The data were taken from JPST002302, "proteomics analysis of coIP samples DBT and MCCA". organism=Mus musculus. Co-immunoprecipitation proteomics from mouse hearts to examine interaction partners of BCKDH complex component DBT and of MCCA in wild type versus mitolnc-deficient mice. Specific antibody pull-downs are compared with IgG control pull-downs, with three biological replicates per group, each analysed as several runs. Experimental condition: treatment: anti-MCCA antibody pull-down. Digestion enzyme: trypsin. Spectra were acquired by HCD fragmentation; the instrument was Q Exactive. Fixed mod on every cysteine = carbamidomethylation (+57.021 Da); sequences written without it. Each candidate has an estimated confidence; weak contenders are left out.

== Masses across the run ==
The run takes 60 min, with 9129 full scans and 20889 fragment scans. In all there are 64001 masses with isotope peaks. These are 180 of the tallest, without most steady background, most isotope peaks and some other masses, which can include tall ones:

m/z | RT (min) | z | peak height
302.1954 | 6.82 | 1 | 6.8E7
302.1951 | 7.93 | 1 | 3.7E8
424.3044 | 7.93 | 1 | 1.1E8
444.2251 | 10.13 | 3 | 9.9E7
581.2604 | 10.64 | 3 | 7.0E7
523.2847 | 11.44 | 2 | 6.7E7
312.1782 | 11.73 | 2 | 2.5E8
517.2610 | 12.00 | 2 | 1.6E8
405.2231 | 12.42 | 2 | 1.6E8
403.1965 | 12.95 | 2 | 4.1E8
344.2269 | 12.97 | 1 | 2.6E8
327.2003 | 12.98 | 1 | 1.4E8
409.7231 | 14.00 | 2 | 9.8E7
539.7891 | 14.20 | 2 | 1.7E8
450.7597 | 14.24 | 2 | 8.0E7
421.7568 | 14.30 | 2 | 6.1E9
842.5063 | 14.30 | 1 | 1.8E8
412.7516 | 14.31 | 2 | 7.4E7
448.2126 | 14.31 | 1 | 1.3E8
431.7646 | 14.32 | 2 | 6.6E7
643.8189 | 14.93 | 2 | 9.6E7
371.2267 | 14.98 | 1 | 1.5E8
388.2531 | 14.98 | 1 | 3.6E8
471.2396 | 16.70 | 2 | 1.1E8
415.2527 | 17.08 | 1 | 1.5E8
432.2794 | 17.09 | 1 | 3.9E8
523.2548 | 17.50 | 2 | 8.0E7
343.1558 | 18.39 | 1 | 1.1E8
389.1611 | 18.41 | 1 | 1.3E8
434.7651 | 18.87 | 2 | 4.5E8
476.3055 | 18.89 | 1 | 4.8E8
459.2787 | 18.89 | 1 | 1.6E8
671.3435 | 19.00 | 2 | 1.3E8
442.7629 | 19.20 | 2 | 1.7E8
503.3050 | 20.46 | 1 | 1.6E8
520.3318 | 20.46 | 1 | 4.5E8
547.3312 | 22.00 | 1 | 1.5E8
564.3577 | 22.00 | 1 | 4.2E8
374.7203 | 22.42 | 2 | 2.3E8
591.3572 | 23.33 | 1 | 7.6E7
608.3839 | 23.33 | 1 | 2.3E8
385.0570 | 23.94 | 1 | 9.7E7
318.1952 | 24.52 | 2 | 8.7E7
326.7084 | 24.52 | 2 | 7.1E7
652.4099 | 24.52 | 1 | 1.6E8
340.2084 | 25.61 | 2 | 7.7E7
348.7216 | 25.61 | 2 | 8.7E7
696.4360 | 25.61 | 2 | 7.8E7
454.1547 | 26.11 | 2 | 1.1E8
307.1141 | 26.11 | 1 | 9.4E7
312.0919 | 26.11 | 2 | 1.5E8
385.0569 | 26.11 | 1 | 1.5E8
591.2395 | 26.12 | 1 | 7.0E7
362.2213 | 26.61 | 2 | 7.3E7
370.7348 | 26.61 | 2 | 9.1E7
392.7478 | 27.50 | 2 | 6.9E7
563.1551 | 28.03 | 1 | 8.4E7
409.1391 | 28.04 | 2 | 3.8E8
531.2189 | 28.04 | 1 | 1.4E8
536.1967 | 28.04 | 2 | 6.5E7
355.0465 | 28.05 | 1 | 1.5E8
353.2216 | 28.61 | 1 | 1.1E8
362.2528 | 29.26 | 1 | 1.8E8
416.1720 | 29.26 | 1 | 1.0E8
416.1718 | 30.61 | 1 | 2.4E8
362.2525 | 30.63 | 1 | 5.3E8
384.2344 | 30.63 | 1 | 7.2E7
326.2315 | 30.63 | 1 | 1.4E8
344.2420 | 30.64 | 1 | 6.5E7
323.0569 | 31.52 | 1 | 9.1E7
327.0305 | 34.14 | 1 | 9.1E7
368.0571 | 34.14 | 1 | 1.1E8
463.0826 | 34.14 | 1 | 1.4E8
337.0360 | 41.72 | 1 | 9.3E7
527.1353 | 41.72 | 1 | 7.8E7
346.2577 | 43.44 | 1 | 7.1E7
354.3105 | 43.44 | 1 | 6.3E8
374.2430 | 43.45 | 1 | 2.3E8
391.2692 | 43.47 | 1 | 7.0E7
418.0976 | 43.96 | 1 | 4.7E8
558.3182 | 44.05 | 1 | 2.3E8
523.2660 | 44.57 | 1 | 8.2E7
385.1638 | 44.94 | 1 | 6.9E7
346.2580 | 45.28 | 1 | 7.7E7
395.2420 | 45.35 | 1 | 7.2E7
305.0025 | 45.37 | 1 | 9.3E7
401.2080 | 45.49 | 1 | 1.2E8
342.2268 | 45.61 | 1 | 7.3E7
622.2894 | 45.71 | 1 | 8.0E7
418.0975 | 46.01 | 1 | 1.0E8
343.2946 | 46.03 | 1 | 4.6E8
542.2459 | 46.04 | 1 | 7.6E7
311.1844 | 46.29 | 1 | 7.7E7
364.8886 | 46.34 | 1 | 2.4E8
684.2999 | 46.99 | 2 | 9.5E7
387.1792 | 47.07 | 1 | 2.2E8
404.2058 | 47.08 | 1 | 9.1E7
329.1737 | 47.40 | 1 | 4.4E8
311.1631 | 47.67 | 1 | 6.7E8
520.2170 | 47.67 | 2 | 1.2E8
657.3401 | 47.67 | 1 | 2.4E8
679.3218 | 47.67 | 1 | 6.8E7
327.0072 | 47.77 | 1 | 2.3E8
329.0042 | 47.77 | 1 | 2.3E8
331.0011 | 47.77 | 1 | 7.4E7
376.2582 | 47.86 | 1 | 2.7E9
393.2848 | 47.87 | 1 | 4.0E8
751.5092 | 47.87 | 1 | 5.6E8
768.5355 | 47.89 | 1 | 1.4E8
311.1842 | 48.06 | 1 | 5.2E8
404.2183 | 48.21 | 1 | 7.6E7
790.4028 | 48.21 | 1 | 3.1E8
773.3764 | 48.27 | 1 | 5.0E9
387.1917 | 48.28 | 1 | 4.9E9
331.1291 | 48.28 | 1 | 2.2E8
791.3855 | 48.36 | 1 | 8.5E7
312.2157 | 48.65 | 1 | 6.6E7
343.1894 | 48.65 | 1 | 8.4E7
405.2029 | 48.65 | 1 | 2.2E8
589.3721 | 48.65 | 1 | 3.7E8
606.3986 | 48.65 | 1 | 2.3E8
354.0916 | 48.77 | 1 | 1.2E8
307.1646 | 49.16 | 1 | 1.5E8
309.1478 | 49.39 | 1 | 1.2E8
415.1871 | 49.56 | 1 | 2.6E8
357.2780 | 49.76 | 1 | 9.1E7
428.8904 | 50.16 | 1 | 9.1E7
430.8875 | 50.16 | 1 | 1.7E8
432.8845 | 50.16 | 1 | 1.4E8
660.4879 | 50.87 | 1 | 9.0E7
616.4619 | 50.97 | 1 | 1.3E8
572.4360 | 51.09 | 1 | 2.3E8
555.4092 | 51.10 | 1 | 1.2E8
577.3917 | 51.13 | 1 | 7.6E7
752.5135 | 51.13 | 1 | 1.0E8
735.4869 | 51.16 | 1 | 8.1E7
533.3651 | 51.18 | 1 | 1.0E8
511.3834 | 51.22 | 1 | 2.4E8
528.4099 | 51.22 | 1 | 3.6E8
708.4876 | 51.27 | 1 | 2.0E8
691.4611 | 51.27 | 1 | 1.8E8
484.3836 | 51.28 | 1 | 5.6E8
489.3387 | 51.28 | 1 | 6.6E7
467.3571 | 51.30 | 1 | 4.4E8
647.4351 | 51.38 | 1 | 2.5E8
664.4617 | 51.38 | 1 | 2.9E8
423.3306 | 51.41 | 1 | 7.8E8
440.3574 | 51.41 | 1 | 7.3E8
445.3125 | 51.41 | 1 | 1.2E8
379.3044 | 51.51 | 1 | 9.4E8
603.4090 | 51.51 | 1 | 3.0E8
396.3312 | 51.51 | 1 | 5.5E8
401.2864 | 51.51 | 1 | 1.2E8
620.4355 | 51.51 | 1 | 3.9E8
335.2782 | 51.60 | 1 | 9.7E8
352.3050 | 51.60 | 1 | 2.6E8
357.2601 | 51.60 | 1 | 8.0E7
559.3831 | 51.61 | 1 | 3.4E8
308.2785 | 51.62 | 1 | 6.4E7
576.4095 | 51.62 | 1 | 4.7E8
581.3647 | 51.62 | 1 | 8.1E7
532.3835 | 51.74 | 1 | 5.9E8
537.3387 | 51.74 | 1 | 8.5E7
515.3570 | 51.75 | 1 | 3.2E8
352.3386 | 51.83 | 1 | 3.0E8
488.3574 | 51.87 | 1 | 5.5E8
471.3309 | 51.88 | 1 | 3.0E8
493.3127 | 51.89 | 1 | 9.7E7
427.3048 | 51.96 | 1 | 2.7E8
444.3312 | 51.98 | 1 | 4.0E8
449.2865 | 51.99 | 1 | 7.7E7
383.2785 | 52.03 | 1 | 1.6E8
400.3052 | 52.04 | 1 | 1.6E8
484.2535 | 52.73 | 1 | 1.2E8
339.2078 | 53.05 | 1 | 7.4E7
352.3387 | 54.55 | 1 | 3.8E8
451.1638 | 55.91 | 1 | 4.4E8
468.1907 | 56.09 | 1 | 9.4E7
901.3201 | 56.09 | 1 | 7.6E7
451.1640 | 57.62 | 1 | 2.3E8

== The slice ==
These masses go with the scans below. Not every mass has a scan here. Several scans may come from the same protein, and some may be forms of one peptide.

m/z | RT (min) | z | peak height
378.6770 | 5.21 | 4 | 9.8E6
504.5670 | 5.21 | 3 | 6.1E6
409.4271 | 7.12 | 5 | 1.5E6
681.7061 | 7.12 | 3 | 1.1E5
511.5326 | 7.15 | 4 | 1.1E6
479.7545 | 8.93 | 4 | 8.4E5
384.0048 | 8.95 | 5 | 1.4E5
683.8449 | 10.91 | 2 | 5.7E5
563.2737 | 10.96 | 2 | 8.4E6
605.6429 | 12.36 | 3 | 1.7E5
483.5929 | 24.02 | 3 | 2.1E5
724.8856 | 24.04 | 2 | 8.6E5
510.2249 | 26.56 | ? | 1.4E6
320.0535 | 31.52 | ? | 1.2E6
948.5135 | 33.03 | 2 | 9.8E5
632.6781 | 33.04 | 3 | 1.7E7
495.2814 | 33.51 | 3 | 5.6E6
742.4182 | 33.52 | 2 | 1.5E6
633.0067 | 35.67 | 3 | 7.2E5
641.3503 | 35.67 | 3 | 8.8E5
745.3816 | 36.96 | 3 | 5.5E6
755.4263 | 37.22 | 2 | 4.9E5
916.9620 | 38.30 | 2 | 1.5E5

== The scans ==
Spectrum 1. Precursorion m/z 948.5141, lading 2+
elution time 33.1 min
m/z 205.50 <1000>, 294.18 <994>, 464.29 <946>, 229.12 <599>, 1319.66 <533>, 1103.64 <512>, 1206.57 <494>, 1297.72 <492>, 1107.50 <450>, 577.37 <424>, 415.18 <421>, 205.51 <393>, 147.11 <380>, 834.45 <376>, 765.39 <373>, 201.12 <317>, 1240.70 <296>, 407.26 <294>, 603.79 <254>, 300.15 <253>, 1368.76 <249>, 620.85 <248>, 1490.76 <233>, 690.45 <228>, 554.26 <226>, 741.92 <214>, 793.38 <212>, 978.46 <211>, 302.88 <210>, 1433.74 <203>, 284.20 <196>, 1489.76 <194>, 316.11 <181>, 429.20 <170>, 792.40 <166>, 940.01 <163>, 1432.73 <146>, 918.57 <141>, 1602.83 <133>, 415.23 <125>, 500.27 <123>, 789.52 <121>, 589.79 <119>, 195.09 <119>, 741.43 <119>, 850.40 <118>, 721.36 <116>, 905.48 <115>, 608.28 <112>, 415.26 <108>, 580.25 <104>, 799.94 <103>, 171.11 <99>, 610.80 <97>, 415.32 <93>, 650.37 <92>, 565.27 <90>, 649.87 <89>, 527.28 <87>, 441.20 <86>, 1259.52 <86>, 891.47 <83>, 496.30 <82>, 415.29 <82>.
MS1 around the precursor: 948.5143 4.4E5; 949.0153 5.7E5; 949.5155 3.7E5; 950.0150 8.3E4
Ions assigned: y(2) (294.18), y(4) (464.29), b(2) (229.12), b(13) (1319.66), y(10) (1103.64), b(12) (1206.57), y(12) (1297.72), b(11) (1107.50), y(5) (577.37), b(4) (415.18), y(1) (147.11), y(16)++ (834.45), a(8) (765.39), a(2) (201.12), y(11) (1240.70), y(3) (407.26), b(12)++ (603.79), b(3) (300.15), y(13) (1368.76), y(11)++ (620.85), b(15) iso1 (1490.76), y(6) (690.45), b(11)++ (554.26), b(8) (793.38), b(10) (978.46), b(14) iso1 (1433.74), LIG internal (284.20), b(15) (1489.76), EAD internal (316.11), EADL internal (429.20), precursor-NH3++ (940.01), b(14) (1432.73), y(8) (918.57), b(16) (1602.83), y(7) (789.52), GH internal (195.09), y(14)++ (741.43), b(9) (850.40), IG internal (171.11)
Assignment: VEADLAGHGQEVLIGLFK
Estimated confidence: very high
From: Myoglobin (Mb, P04247)

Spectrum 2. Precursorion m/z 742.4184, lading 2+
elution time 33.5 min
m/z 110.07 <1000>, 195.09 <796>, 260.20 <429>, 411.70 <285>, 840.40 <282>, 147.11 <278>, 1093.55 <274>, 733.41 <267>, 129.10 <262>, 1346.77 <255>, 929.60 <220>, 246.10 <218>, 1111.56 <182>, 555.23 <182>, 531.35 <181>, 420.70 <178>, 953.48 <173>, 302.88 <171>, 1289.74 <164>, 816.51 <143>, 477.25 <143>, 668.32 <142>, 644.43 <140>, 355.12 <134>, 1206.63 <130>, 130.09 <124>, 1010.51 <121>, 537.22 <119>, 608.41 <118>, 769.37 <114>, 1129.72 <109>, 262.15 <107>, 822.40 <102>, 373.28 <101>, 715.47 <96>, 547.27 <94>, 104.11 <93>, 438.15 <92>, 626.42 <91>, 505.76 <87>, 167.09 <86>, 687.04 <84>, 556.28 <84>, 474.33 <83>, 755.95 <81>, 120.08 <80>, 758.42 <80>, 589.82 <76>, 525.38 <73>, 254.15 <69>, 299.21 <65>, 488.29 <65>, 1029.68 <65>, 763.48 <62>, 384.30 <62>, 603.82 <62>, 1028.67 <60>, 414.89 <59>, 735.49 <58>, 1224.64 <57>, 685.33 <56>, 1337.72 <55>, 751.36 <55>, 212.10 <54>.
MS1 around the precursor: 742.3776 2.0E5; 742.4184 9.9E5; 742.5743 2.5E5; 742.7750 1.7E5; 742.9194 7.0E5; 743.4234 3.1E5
Ions assigned: immonium H (110.07), b(2) (195.09), y(2) (260.20), b(8)-H2O++ (411.70), b(8) (840.40), y(1) (147.11), b(11)-H2O (1093.55), precursor-H2O++ (733.41), y(1)-H2O (129.10), y(13) (1346.77), y(9) (929.60), b(11) (1111.56), b(5) (555.23), y(5) (531.35), b(8)++ (420.70), b(9) (953.48), y(12) (1289.74), y(8) (816.51), b(9)++ (477.25), b(6) (668.32), y(6) (644.43), b(3) (355.12), b(12)-H2O (1206.63), y(1)-NH3 (130.09), b(10) (1010.51), b(5)-H2O (537.22), b(7) (769.37), y(11) (1129.72), b(8)-H2O (822.40), y(3) (373.28), y(7) (715.47), b(11)-H2O++ (547.27), b(4)-H2O (438.15), y(6)-H2O (626.42), b(10)++ (505.76), a(2) (167.09), b(11)++ (556.28), y(4) (474.33), y(10) iso1 (1029.68), b(12)-H2O++ (603.82), y(10) (1028.67), b(12) (1224.64), b(13) (1337.72), b(7)-H2O (751.36)
Assignment: HGCTVLTALGTILK
Estimated confidence: very high
From: Myoglobin (Mb, P04247)

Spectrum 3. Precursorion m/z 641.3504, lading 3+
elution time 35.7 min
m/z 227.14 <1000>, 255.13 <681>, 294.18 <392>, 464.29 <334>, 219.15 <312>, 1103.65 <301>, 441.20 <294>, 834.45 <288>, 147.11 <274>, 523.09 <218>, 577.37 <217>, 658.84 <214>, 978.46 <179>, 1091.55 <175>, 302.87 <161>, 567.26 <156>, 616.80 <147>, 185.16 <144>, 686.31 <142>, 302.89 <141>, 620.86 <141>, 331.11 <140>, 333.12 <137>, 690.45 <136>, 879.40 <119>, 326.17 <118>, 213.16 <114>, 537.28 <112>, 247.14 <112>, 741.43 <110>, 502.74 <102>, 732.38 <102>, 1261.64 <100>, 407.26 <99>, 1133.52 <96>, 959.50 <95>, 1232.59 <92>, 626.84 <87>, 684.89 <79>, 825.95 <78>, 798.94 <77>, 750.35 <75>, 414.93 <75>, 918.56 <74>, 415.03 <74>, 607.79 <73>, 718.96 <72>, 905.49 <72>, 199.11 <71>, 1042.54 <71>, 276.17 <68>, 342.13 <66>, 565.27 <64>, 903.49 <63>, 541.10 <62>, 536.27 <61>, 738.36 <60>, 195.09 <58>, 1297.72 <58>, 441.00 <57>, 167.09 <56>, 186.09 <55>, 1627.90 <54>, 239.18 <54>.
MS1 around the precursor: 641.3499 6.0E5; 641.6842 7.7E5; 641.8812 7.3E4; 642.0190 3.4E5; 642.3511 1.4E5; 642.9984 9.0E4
Against scan 1, the neutral mass is about 26.02 Da heavier. Recurring here: scan 1's y(5), y(6), y(8), y(10), y(11)++, y(12), y(14)++ and y(16)++. Moved by the same mass, divided by the ion's charge: scan 1's b(2) to 255.13, b(3) to 326.17, b(4) to 441.20, b(11) to 1133.52, b(11)++ to 567.26.
Ions assigned: a(2) (227.14), b(2) (255.13), y(2) (294.18), y(4) (464.29), y(10) (1103.65), b(4) (441.20), y(16)++ (834.45), y(1) (147.11), y(5) (577.37), b(11)++ (567.26), b(12)++ (616.80), VL-CO internal (185.16), y(11)++ (620.86), y(6) (690.45), b(3) (326.17), VL internal (213.16), y(14)++ (741.43), b(10)++ (502.74), y(3) (407.26), b(11) (1133.52), b(12) (1232.59), y(13)++ (684.89), y(15)++ (798.94), y(8) (918.56), b(12)-H2O++ (607.79), y(2)-H2O (276.17), b(5)-H2O (536.27), GH internal (195.09), y(12) (1297.72), GH-CO internal (167.09), GQ internal (186.09)
Assignment: (+26.02)-VEADLAGHGQEVLIGLFK
Estimated confidence: moderate
From: Myoglobin (Mb, P04247), if the peptide is right

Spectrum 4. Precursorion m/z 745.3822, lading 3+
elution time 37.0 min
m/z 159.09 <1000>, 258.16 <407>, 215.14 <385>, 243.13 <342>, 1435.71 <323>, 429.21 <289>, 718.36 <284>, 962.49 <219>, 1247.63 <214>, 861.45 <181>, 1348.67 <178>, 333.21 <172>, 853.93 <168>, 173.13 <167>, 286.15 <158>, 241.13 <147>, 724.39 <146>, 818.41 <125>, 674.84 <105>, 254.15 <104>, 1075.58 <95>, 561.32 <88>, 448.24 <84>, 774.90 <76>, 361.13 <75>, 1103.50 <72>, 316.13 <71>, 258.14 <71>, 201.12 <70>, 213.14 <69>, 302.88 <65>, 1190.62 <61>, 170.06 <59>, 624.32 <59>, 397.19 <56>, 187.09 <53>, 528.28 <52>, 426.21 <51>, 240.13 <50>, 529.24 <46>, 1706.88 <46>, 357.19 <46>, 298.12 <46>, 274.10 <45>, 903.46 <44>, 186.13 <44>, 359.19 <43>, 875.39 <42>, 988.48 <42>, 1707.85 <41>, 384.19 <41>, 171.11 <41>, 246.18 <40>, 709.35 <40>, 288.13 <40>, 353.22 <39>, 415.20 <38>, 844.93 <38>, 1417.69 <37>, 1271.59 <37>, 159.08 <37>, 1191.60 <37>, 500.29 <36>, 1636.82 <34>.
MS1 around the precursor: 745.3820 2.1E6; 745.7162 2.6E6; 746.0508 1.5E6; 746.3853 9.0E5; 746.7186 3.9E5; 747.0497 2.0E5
Ions assigned: no assignments
Assignment: not identified

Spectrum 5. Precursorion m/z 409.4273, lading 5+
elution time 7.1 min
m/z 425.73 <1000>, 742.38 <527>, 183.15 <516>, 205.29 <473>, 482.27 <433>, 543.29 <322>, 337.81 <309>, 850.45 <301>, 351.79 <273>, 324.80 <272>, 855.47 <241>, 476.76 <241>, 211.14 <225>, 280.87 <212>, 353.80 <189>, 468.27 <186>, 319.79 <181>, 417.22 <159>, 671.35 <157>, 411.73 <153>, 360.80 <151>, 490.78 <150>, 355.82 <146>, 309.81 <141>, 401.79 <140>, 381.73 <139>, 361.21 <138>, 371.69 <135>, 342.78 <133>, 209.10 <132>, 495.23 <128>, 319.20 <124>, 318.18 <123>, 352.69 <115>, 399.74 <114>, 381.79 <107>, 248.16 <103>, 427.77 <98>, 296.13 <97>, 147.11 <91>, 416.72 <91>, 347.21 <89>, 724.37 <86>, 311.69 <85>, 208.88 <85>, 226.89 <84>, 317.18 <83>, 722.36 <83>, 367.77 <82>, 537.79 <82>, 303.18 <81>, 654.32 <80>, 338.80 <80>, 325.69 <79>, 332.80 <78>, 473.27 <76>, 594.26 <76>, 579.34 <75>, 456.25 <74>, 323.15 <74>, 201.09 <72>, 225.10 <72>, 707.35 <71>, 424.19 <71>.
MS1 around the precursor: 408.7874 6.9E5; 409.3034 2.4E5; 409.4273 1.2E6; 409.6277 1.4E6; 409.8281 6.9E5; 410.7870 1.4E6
Ions assigned: b(8)++ (425.73), y(7) (742.38), PL-CO internal (183.15), b(9)++ (482.27), y(5) (543.29), b(8) (850.45), y(8) (855.47), y(9)++ (476.76), PL internal (211.14), b(8)-NH3++ (417.22), y(6) (671.35), b(7)++ (361.21), y(7)++ (371.69), HA internal (209.10), y(3) (319.20), y(9)+++ (318.18), b(7)-NH3++ (352.69), y(2) (248.16), SHA internal (296.13), y(1) (147.11), b(8)-H2O++ (416.72), y(7)-H2O (724.37), b(6)-NH3++ (317.18), b(10)-NH3++ (537.79), y(6)-NH3 (654.32), b(6)++ (325.69), b(9)-H2O++ (473.27), b(5) (579.34), y(4) (456.25), GQH internal (323.15), AE internal (201.09), SH internal (225.10), AQSH internal (424.19)
Assignment: KKGQHAAEIQPLAQSHATK
Estimated confidence: very high
From: Myoglobin (Mb, P04247)

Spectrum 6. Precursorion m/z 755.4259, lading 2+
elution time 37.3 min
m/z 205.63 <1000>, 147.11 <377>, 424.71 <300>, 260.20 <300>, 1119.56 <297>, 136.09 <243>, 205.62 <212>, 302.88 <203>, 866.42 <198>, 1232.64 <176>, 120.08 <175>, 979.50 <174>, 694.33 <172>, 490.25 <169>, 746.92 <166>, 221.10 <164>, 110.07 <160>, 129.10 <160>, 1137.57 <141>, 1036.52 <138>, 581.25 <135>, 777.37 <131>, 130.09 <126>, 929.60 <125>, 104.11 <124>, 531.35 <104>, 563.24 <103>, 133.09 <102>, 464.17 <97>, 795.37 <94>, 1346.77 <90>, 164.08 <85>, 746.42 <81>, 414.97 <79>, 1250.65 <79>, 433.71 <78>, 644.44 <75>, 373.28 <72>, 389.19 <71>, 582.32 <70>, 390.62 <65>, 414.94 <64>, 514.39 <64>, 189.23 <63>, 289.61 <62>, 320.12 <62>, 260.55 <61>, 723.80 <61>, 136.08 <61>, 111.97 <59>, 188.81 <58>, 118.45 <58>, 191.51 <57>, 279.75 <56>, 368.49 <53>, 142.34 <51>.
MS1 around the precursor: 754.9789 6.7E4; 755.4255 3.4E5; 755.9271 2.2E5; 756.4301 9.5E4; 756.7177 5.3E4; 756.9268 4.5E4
Against scan 2, the neutral mass is about 26.01 Da heavier. Recurring here: scan 2's y(1), y(2), y(3), y(5), y(6), y(9) and y(13). Shifted by that mass: scan 2's b(2) to 221.10, b(5) to 581.25, b(6) to 694.33, b(7) to 795.37, b(8) to 866.42.
Ions assigned: y(1) (147.11), b(8)-H2O++ (424.71), y(2) (260.20), b(11)-H2O (1119.56), a(1) (136.09), b(8) (866.42), b(12)-H2O (1232.64), b(9) (979.50), b(6) (694.33), b(9)++ (490.25), b(2) (221.10), immonium H (110.07), y(1)-H2O (129.10), b(11) (1137.57), b(10) (1036.52), b(5) (581.25), b(7)-H2O (777.37), y(1)-NH3 (130.09), y(9) (929.60), y(5) (531.35), b(5)-H2O (563.24), b(4)-H2O (464.17), b(7) (795.37), y(13) (1346.77), b(1) (164.08), precursor-H2O++ (746.42), b(12) (1250.65), b(8)++ (433.71), y(6) (644.44), y(3) (373.28), b(7)-H2O++ (389.19)
Assignment: (+26.02)-HGCTVLTALGTILK
Estimated confidence: moderate
From: Myoglobin (Mb, P04247), if the peptide is right

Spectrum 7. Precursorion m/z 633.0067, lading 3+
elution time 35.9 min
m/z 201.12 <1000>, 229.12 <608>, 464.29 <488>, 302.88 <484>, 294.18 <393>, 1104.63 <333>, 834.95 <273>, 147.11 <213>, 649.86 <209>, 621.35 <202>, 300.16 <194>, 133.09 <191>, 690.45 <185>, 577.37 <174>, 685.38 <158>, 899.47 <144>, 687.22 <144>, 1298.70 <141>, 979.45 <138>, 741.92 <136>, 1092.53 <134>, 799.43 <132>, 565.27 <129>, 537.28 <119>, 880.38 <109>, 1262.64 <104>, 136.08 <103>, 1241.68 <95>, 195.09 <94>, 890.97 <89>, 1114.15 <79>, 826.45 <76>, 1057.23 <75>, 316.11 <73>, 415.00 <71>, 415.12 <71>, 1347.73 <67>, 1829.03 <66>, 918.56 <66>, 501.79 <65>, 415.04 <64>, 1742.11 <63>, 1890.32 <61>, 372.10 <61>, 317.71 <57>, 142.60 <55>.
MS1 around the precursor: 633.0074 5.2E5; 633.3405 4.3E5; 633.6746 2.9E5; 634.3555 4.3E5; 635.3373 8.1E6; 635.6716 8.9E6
Against scan 1, the neutral mass is about 0.98 Da heavier. Shared peaks include that scan's b(2), b(3), y(1), y(2), y(4), y(5), y(6) and y(8). Moved by the same mass, divided by the ion's charge: scan 1's b(10) to 979.45, y(10) to 1104.63, y(11) to 1241.68, y(11)++ to 621.35, y(12) to 1298.70.
Ions assigned: a(2) (201.12), b(2) (229.12), y(4) (464.29), y(2) (294.18), y(10) (1104.63), y(16)++ (834.95), y(1) (147.11), y(12)++ (649.86), y(11)++ (621.35), b(3) (300.16), y(6) (690.45), y(5) (577.37), y(13)++ (685.38), y(17)++ (899.47), y(12) (1298.70), b(10) (979.45), y(14)++ (741.92), y(15)++ (799.43), y(11) (1241.68), GH internal (195.09), EAD internal (316.11), y(8) (918.56)
Assignment: VEADLAGHGQ(+0.98)EVLIGLFK
Estimated confidence: very high
From: Myoglobin (Mb, P04247)

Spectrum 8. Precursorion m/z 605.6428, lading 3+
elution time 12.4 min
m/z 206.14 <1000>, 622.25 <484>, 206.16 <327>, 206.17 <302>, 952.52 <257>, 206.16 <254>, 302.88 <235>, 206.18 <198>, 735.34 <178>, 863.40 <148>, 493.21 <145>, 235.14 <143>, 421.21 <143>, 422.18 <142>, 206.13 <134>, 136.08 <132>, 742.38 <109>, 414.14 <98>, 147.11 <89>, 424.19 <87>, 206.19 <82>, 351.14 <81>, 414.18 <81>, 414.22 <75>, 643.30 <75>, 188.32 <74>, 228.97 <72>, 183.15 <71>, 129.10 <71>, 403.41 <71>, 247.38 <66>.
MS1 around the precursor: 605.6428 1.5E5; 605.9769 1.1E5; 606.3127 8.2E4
Compared with scan 5, this peptide measures about 228.19 Da lighter. Shared peaks include that scan's y(1) and y(7). Moved by the same mass: that scan's b(5) to 351.14 (b(3) here), b(8) to 622.25 (b(6) here).
Ions assigned: b(6) (622.25), y(9) (952.52), b(7) (735.34), b(8) (863.40), b(5) (493.21), b(4) (422.18), y(7) (742.38), y(1) (147.11), AQSH internal (424.19), b(3) (351.14), y(1)-H2O (129.10)
Assignment: (+27.99)-GQHAAEIQPLAQSHATK
Estimated confidence: high
From: Myoglobin (Mb, P04247)

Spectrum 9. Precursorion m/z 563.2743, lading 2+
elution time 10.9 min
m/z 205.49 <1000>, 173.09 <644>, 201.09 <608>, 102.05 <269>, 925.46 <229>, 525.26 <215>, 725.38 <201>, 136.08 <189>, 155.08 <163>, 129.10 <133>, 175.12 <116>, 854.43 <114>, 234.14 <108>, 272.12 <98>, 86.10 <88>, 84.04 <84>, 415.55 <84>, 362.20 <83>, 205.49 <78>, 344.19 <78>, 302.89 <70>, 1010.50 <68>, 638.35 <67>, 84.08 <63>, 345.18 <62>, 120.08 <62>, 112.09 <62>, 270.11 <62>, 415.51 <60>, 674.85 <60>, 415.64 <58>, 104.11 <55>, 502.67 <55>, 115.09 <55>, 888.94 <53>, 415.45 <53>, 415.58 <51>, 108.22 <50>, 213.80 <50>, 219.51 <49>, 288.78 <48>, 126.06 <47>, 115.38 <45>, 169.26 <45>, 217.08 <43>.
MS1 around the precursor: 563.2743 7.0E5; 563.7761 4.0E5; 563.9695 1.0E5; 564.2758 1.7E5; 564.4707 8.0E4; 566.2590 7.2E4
Ions assigned: a(2) (173.09), b(2) (201.09), immonium E (102.05), y(8) (925.46), y(4) (525.26), y(6) (725.38), immonium Y (136.08), y(1)-H2O (129.10), y(7) (854.43), y(2) (234.14), b(3) (272.12), immonium L/I (86.10), immonium E-H2O (84.04), y(3) (362.20), y(3)-H2O (344.19), y(5) (638.35), immonium K-NH3 (84.08), y(3)-NH3 (345.18), ES internal (217.08)
Assignment: AEAESLYQSK
Estimated confidence: very high
From: Keratin, type II cytoskeletal 1 (KRT1, P04264, Homo sapiens) (or a close relative), a common contaminant

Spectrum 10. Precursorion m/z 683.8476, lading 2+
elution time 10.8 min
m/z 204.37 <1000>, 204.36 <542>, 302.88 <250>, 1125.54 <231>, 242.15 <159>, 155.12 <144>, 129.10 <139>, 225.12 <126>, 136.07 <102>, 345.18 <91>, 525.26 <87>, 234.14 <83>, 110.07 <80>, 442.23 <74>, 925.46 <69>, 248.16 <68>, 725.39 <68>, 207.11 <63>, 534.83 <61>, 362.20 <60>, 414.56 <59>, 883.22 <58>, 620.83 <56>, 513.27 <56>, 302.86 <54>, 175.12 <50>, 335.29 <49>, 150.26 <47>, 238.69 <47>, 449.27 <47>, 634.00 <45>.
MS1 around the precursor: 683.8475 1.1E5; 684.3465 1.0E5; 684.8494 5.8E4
Against scan 9, this peptide measures about 241.15 Da heavier. The peaks in common include that scan's y(2), y(3), y(4), y(6) and y(8). Moved by the same mass: scan 9's b(2) to 442.23 (b(4) here), b(3) to 513.27 (b(5) here).
Ions assigned: y(10) (1125.54), b(2) (242.15), y(1)-H2O (129.10), b(2)-NH3 (225.12), immonium Y (136.07), y(3)-NH3 (345.18), y(4) (525.26), y(2) (234.14), b(4) (442.23), y(8) (925.46), y(6) (725.39), y(3) (362.20), b(5) (513.27)
Assignment: (+26.02)-SKAEAESLYQSK
Estimated confidence: moderate
From: Keratin, type II cytoskeletal 1 (KRT1, P04264, Homo sapiens) (or a close relative), a common contaminant, if the peptide is right

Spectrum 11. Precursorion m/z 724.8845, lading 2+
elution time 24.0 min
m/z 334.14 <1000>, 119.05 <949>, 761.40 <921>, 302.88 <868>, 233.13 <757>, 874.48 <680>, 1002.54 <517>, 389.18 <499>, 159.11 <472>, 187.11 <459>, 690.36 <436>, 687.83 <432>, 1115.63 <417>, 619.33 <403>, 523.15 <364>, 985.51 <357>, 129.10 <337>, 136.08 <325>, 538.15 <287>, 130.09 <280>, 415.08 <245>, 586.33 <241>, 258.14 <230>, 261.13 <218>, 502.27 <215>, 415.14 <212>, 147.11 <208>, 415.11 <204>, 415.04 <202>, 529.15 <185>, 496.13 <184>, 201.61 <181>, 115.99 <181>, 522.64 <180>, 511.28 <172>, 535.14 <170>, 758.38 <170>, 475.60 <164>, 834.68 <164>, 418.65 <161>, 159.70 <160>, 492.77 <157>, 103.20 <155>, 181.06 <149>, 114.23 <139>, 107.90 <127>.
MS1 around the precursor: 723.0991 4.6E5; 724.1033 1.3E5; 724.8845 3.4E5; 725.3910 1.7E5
Ions assigned: b(3) (334.14), y(7) (761.40), M(+15.99)L-CO internal (233.13), y(8) (874.48), y(9) (1002.54), M(+15.99)LQ internal (389.18), a(2) (159.11), b(2) (187.11), y(6) (690.36), y(10) (1115.63), y(5) (619.33), y(9)-NH3 (985.51), y(1)-H2O (129.10), y(1)-NH3 (130.09), y(2)-H2O (258.14), M(+15.99)L internal (261.13), M(+15.99)LQI internal (502.27), y(1) (147.11), b(5)-CH4SO (511.28), y(9)-H2O++ (492.77)
Assignment: SVM(+15.99)LQIAATELEK
Estimated confidence: very high
From: Troponin I, fast skeletal muscle (Tnni2, P13412)

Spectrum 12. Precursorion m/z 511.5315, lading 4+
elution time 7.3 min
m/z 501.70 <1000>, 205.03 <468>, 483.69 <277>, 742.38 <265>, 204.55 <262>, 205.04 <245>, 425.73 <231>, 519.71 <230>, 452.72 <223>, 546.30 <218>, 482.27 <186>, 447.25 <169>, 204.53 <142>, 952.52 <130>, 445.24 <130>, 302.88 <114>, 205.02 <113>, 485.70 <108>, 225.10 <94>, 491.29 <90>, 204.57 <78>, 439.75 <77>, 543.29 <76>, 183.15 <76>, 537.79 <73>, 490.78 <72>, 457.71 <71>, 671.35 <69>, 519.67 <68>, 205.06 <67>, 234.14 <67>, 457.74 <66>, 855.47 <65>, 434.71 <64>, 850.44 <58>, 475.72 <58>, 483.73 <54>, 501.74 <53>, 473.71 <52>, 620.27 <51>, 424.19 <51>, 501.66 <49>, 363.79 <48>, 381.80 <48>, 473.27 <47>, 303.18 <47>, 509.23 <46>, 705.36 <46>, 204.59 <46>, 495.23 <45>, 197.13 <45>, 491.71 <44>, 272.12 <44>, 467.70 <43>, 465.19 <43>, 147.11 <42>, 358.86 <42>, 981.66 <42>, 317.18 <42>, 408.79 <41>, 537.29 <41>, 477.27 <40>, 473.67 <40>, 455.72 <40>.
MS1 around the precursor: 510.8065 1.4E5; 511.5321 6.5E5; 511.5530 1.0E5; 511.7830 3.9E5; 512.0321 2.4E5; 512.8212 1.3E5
The same neutral mass as scan 5, in a different charge state and at about the same time. The peaks in common include scan 5's b(8), b(8)++, b(9)++, y(1), y(5), y(6), y(7) and y(8).
Ions assigned: y(7) (742.38), b(8)++ (425.73), b(10)++ (546.30), b(9)++ (482.27), y(9) (952.52), y(5) (543.29), b(10)-NH3++ (537.79), y(6) (671.35), y(8) (855.47), b(8) (850.44), AQSH internal (424.19), b(9)-H2O++ (473.27), AAE internal (272.12), y(1) (147.11), b(10)-H2O++ (537.29)
Assignment: KKGQHAAEIQPLAQSHATK
Estimated confidence: high
From: Myoglobin (Mb, P04247)

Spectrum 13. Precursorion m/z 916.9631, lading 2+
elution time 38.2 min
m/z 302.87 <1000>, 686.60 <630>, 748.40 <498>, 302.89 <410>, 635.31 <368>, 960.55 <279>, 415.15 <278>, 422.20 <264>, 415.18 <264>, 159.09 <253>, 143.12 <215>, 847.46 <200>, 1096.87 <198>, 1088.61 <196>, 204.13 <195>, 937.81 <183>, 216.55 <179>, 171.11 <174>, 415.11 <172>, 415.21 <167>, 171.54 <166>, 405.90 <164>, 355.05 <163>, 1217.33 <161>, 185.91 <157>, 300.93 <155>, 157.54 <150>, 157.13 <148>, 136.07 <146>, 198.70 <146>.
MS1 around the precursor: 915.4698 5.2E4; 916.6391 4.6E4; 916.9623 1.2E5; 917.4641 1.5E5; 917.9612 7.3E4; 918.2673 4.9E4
Ions assigned: y(6) (748.40), y(5) (635.31), y(8) (960.55), y(3) (422.20), immonium W (159.09), a(2) (143.12), y(7) (847.46), y(9) (1088.61), y(2) (204.13), b(2) (171.11)
Assignment: GLSDGEWQLVLNVW(+31.99)GK
Estimated confidence: high
From: Myoglobin (Mb, P04247)

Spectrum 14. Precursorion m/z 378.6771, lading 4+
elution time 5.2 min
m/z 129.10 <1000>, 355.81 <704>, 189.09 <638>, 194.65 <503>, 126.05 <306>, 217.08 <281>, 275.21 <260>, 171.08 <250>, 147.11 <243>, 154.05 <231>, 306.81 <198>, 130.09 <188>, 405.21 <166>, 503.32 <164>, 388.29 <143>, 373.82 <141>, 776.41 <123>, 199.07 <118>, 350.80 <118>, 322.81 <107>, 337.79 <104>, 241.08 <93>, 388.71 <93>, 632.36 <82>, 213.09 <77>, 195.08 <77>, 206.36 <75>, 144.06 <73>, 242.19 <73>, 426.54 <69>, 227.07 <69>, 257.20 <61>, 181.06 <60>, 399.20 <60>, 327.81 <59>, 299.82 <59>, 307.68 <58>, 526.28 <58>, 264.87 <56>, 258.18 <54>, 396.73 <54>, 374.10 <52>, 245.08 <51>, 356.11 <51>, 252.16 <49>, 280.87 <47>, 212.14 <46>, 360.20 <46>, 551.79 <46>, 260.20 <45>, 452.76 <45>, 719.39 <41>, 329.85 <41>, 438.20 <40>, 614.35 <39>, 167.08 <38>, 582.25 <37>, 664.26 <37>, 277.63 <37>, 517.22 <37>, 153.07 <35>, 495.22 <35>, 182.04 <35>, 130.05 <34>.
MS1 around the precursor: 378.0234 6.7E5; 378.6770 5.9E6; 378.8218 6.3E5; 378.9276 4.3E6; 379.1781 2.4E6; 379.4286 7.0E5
Ions assigned: y(1)-H2O (129.10), a(2) (189.09), y(3)++ (194.65), b(2) (217.08), y(2) (275.21), y(1) (147.11), y(1)-NH3 (130.09), y(4) (503.32), y(3) (388.29), y(7) (776.41), b(2)-H2O (199.07), y(7)++ (388.71), y(5) (632.36), y(2)-H2O (257.20), y(5)-H2O++ (307.68), y(9)++ (526.28), y(2)-NH3 (258.18), y(4)++ (252.16), y(6)++ (360.20), y(8)++ (452.76), y(6) (719.39), y(5)-H2O (614.35)
Assignment: SEEDM(+15.99)KGSEDLKK
Estimated confidence: very high
From: Myoglobin (Mb, P04247)

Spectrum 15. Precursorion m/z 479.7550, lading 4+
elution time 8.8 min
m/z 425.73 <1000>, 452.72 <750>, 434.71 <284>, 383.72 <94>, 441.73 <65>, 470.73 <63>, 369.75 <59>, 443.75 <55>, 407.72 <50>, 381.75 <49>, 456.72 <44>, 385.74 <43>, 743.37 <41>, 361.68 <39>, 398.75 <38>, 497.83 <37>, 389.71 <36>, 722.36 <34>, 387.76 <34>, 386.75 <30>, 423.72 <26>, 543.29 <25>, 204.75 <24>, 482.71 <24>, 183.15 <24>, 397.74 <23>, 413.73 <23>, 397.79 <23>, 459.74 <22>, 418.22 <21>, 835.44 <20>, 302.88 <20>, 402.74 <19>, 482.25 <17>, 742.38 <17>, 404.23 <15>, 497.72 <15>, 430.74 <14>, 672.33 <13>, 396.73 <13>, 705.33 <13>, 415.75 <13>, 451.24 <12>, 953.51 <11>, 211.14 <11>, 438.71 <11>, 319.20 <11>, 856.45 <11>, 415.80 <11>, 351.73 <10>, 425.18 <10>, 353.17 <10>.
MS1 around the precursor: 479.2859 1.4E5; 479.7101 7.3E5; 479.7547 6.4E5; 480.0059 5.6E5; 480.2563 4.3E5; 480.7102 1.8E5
Ions assigned: y(7) (743.37), b(7)++ (361.68), b(7) (722.36), y(5) (543.29), b(8)++ (418.22), b(8) (835.44), b(9)++ (482.25), y(6) (672.33), b(7)-NH3 (705.33), b(4) (451.24), y(9) (953.51), y(3) (319.20), y(8) (856.45), b(7)-NH3++ (353.17)
Assignment: KGQHAAEIQPLAQ(+0.98)SHATK
Estimated confidence: high
From: Myoglobin (Mb, P04247)

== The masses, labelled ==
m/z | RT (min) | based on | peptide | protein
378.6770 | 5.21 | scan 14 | SEEDM(+15.99)KGSEDLKK | Mb
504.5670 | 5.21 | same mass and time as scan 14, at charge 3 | SEEDM(+15.99)KGSEDLKK | Mb
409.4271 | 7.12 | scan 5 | KKGQHAAEIQPLAQSHATK | Mb
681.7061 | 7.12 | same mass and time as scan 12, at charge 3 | KKGQHAAEIQPLAQSHATK | Mb
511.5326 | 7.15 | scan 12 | KKGQHAAEIQPLAQSHATK | Mb
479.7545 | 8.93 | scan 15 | KGQHAAEIQPLAQ(+0.98)SHATK | Mb
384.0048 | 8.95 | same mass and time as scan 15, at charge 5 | KGQHAAEIQPLAQ(+0.98)SHATK | Mb
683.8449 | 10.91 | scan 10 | (+26.02)-SKAEAESLYQSK (uncertain) | KRT1 of Homo sapiens (or a close relative), a contaminant, if the peptide is right
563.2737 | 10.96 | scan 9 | AEAESLYQSK | KRT1 of Homo sapiens (or a close relative), a contaminant
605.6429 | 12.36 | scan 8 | (+27.99)-GQHAAEIQPLAQSHATK | Mb
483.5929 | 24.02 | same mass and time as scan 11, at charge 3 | SVM(+15.99)LQIAATELEK | Tnni2
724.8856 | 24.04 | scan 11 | SVM(+15.99)LQIAATELEK | Tnni2
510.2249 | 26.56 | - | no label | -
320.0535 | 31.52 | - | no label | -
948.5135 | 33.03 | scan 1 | VEADLAGHGQEVLIGLFK | Mb
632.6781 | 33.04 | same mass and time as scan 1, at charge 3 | VEADLAGHGQEVLIGLFK | Mb
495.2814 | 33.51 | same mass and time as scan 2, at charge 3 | HGCTVLTALGTILK | Mb
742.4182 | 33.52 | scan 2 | HGCTVLTALGTILK | Mb
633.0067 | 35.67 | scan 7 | VEADLAGHGQ(+0.98)EVLIGLFK | Mb
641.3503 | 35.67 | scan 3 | (+26.02)-VEADLAGHGQEVLIGLFK (uncertain) | Mb, if the peptide is right
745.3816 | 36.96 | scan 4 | no label | -
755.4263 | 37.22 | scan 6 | (+26.02)-HGCTVLTALGTILK (uncertain) | Mb, if the peptide is right
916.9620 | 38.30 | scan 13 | GLSDGEWQLVLNVW(+31.99)GK | Mb

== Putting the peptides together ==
- Scans 1, 2, 5, 7, 8, 12, 13, 14 and 15: 7 peptides of Myoglobin (Mb, P04247). These scans cover residues 2-35 and 52-97 of its 154 residues. Scans 3 and 6 may belong here too.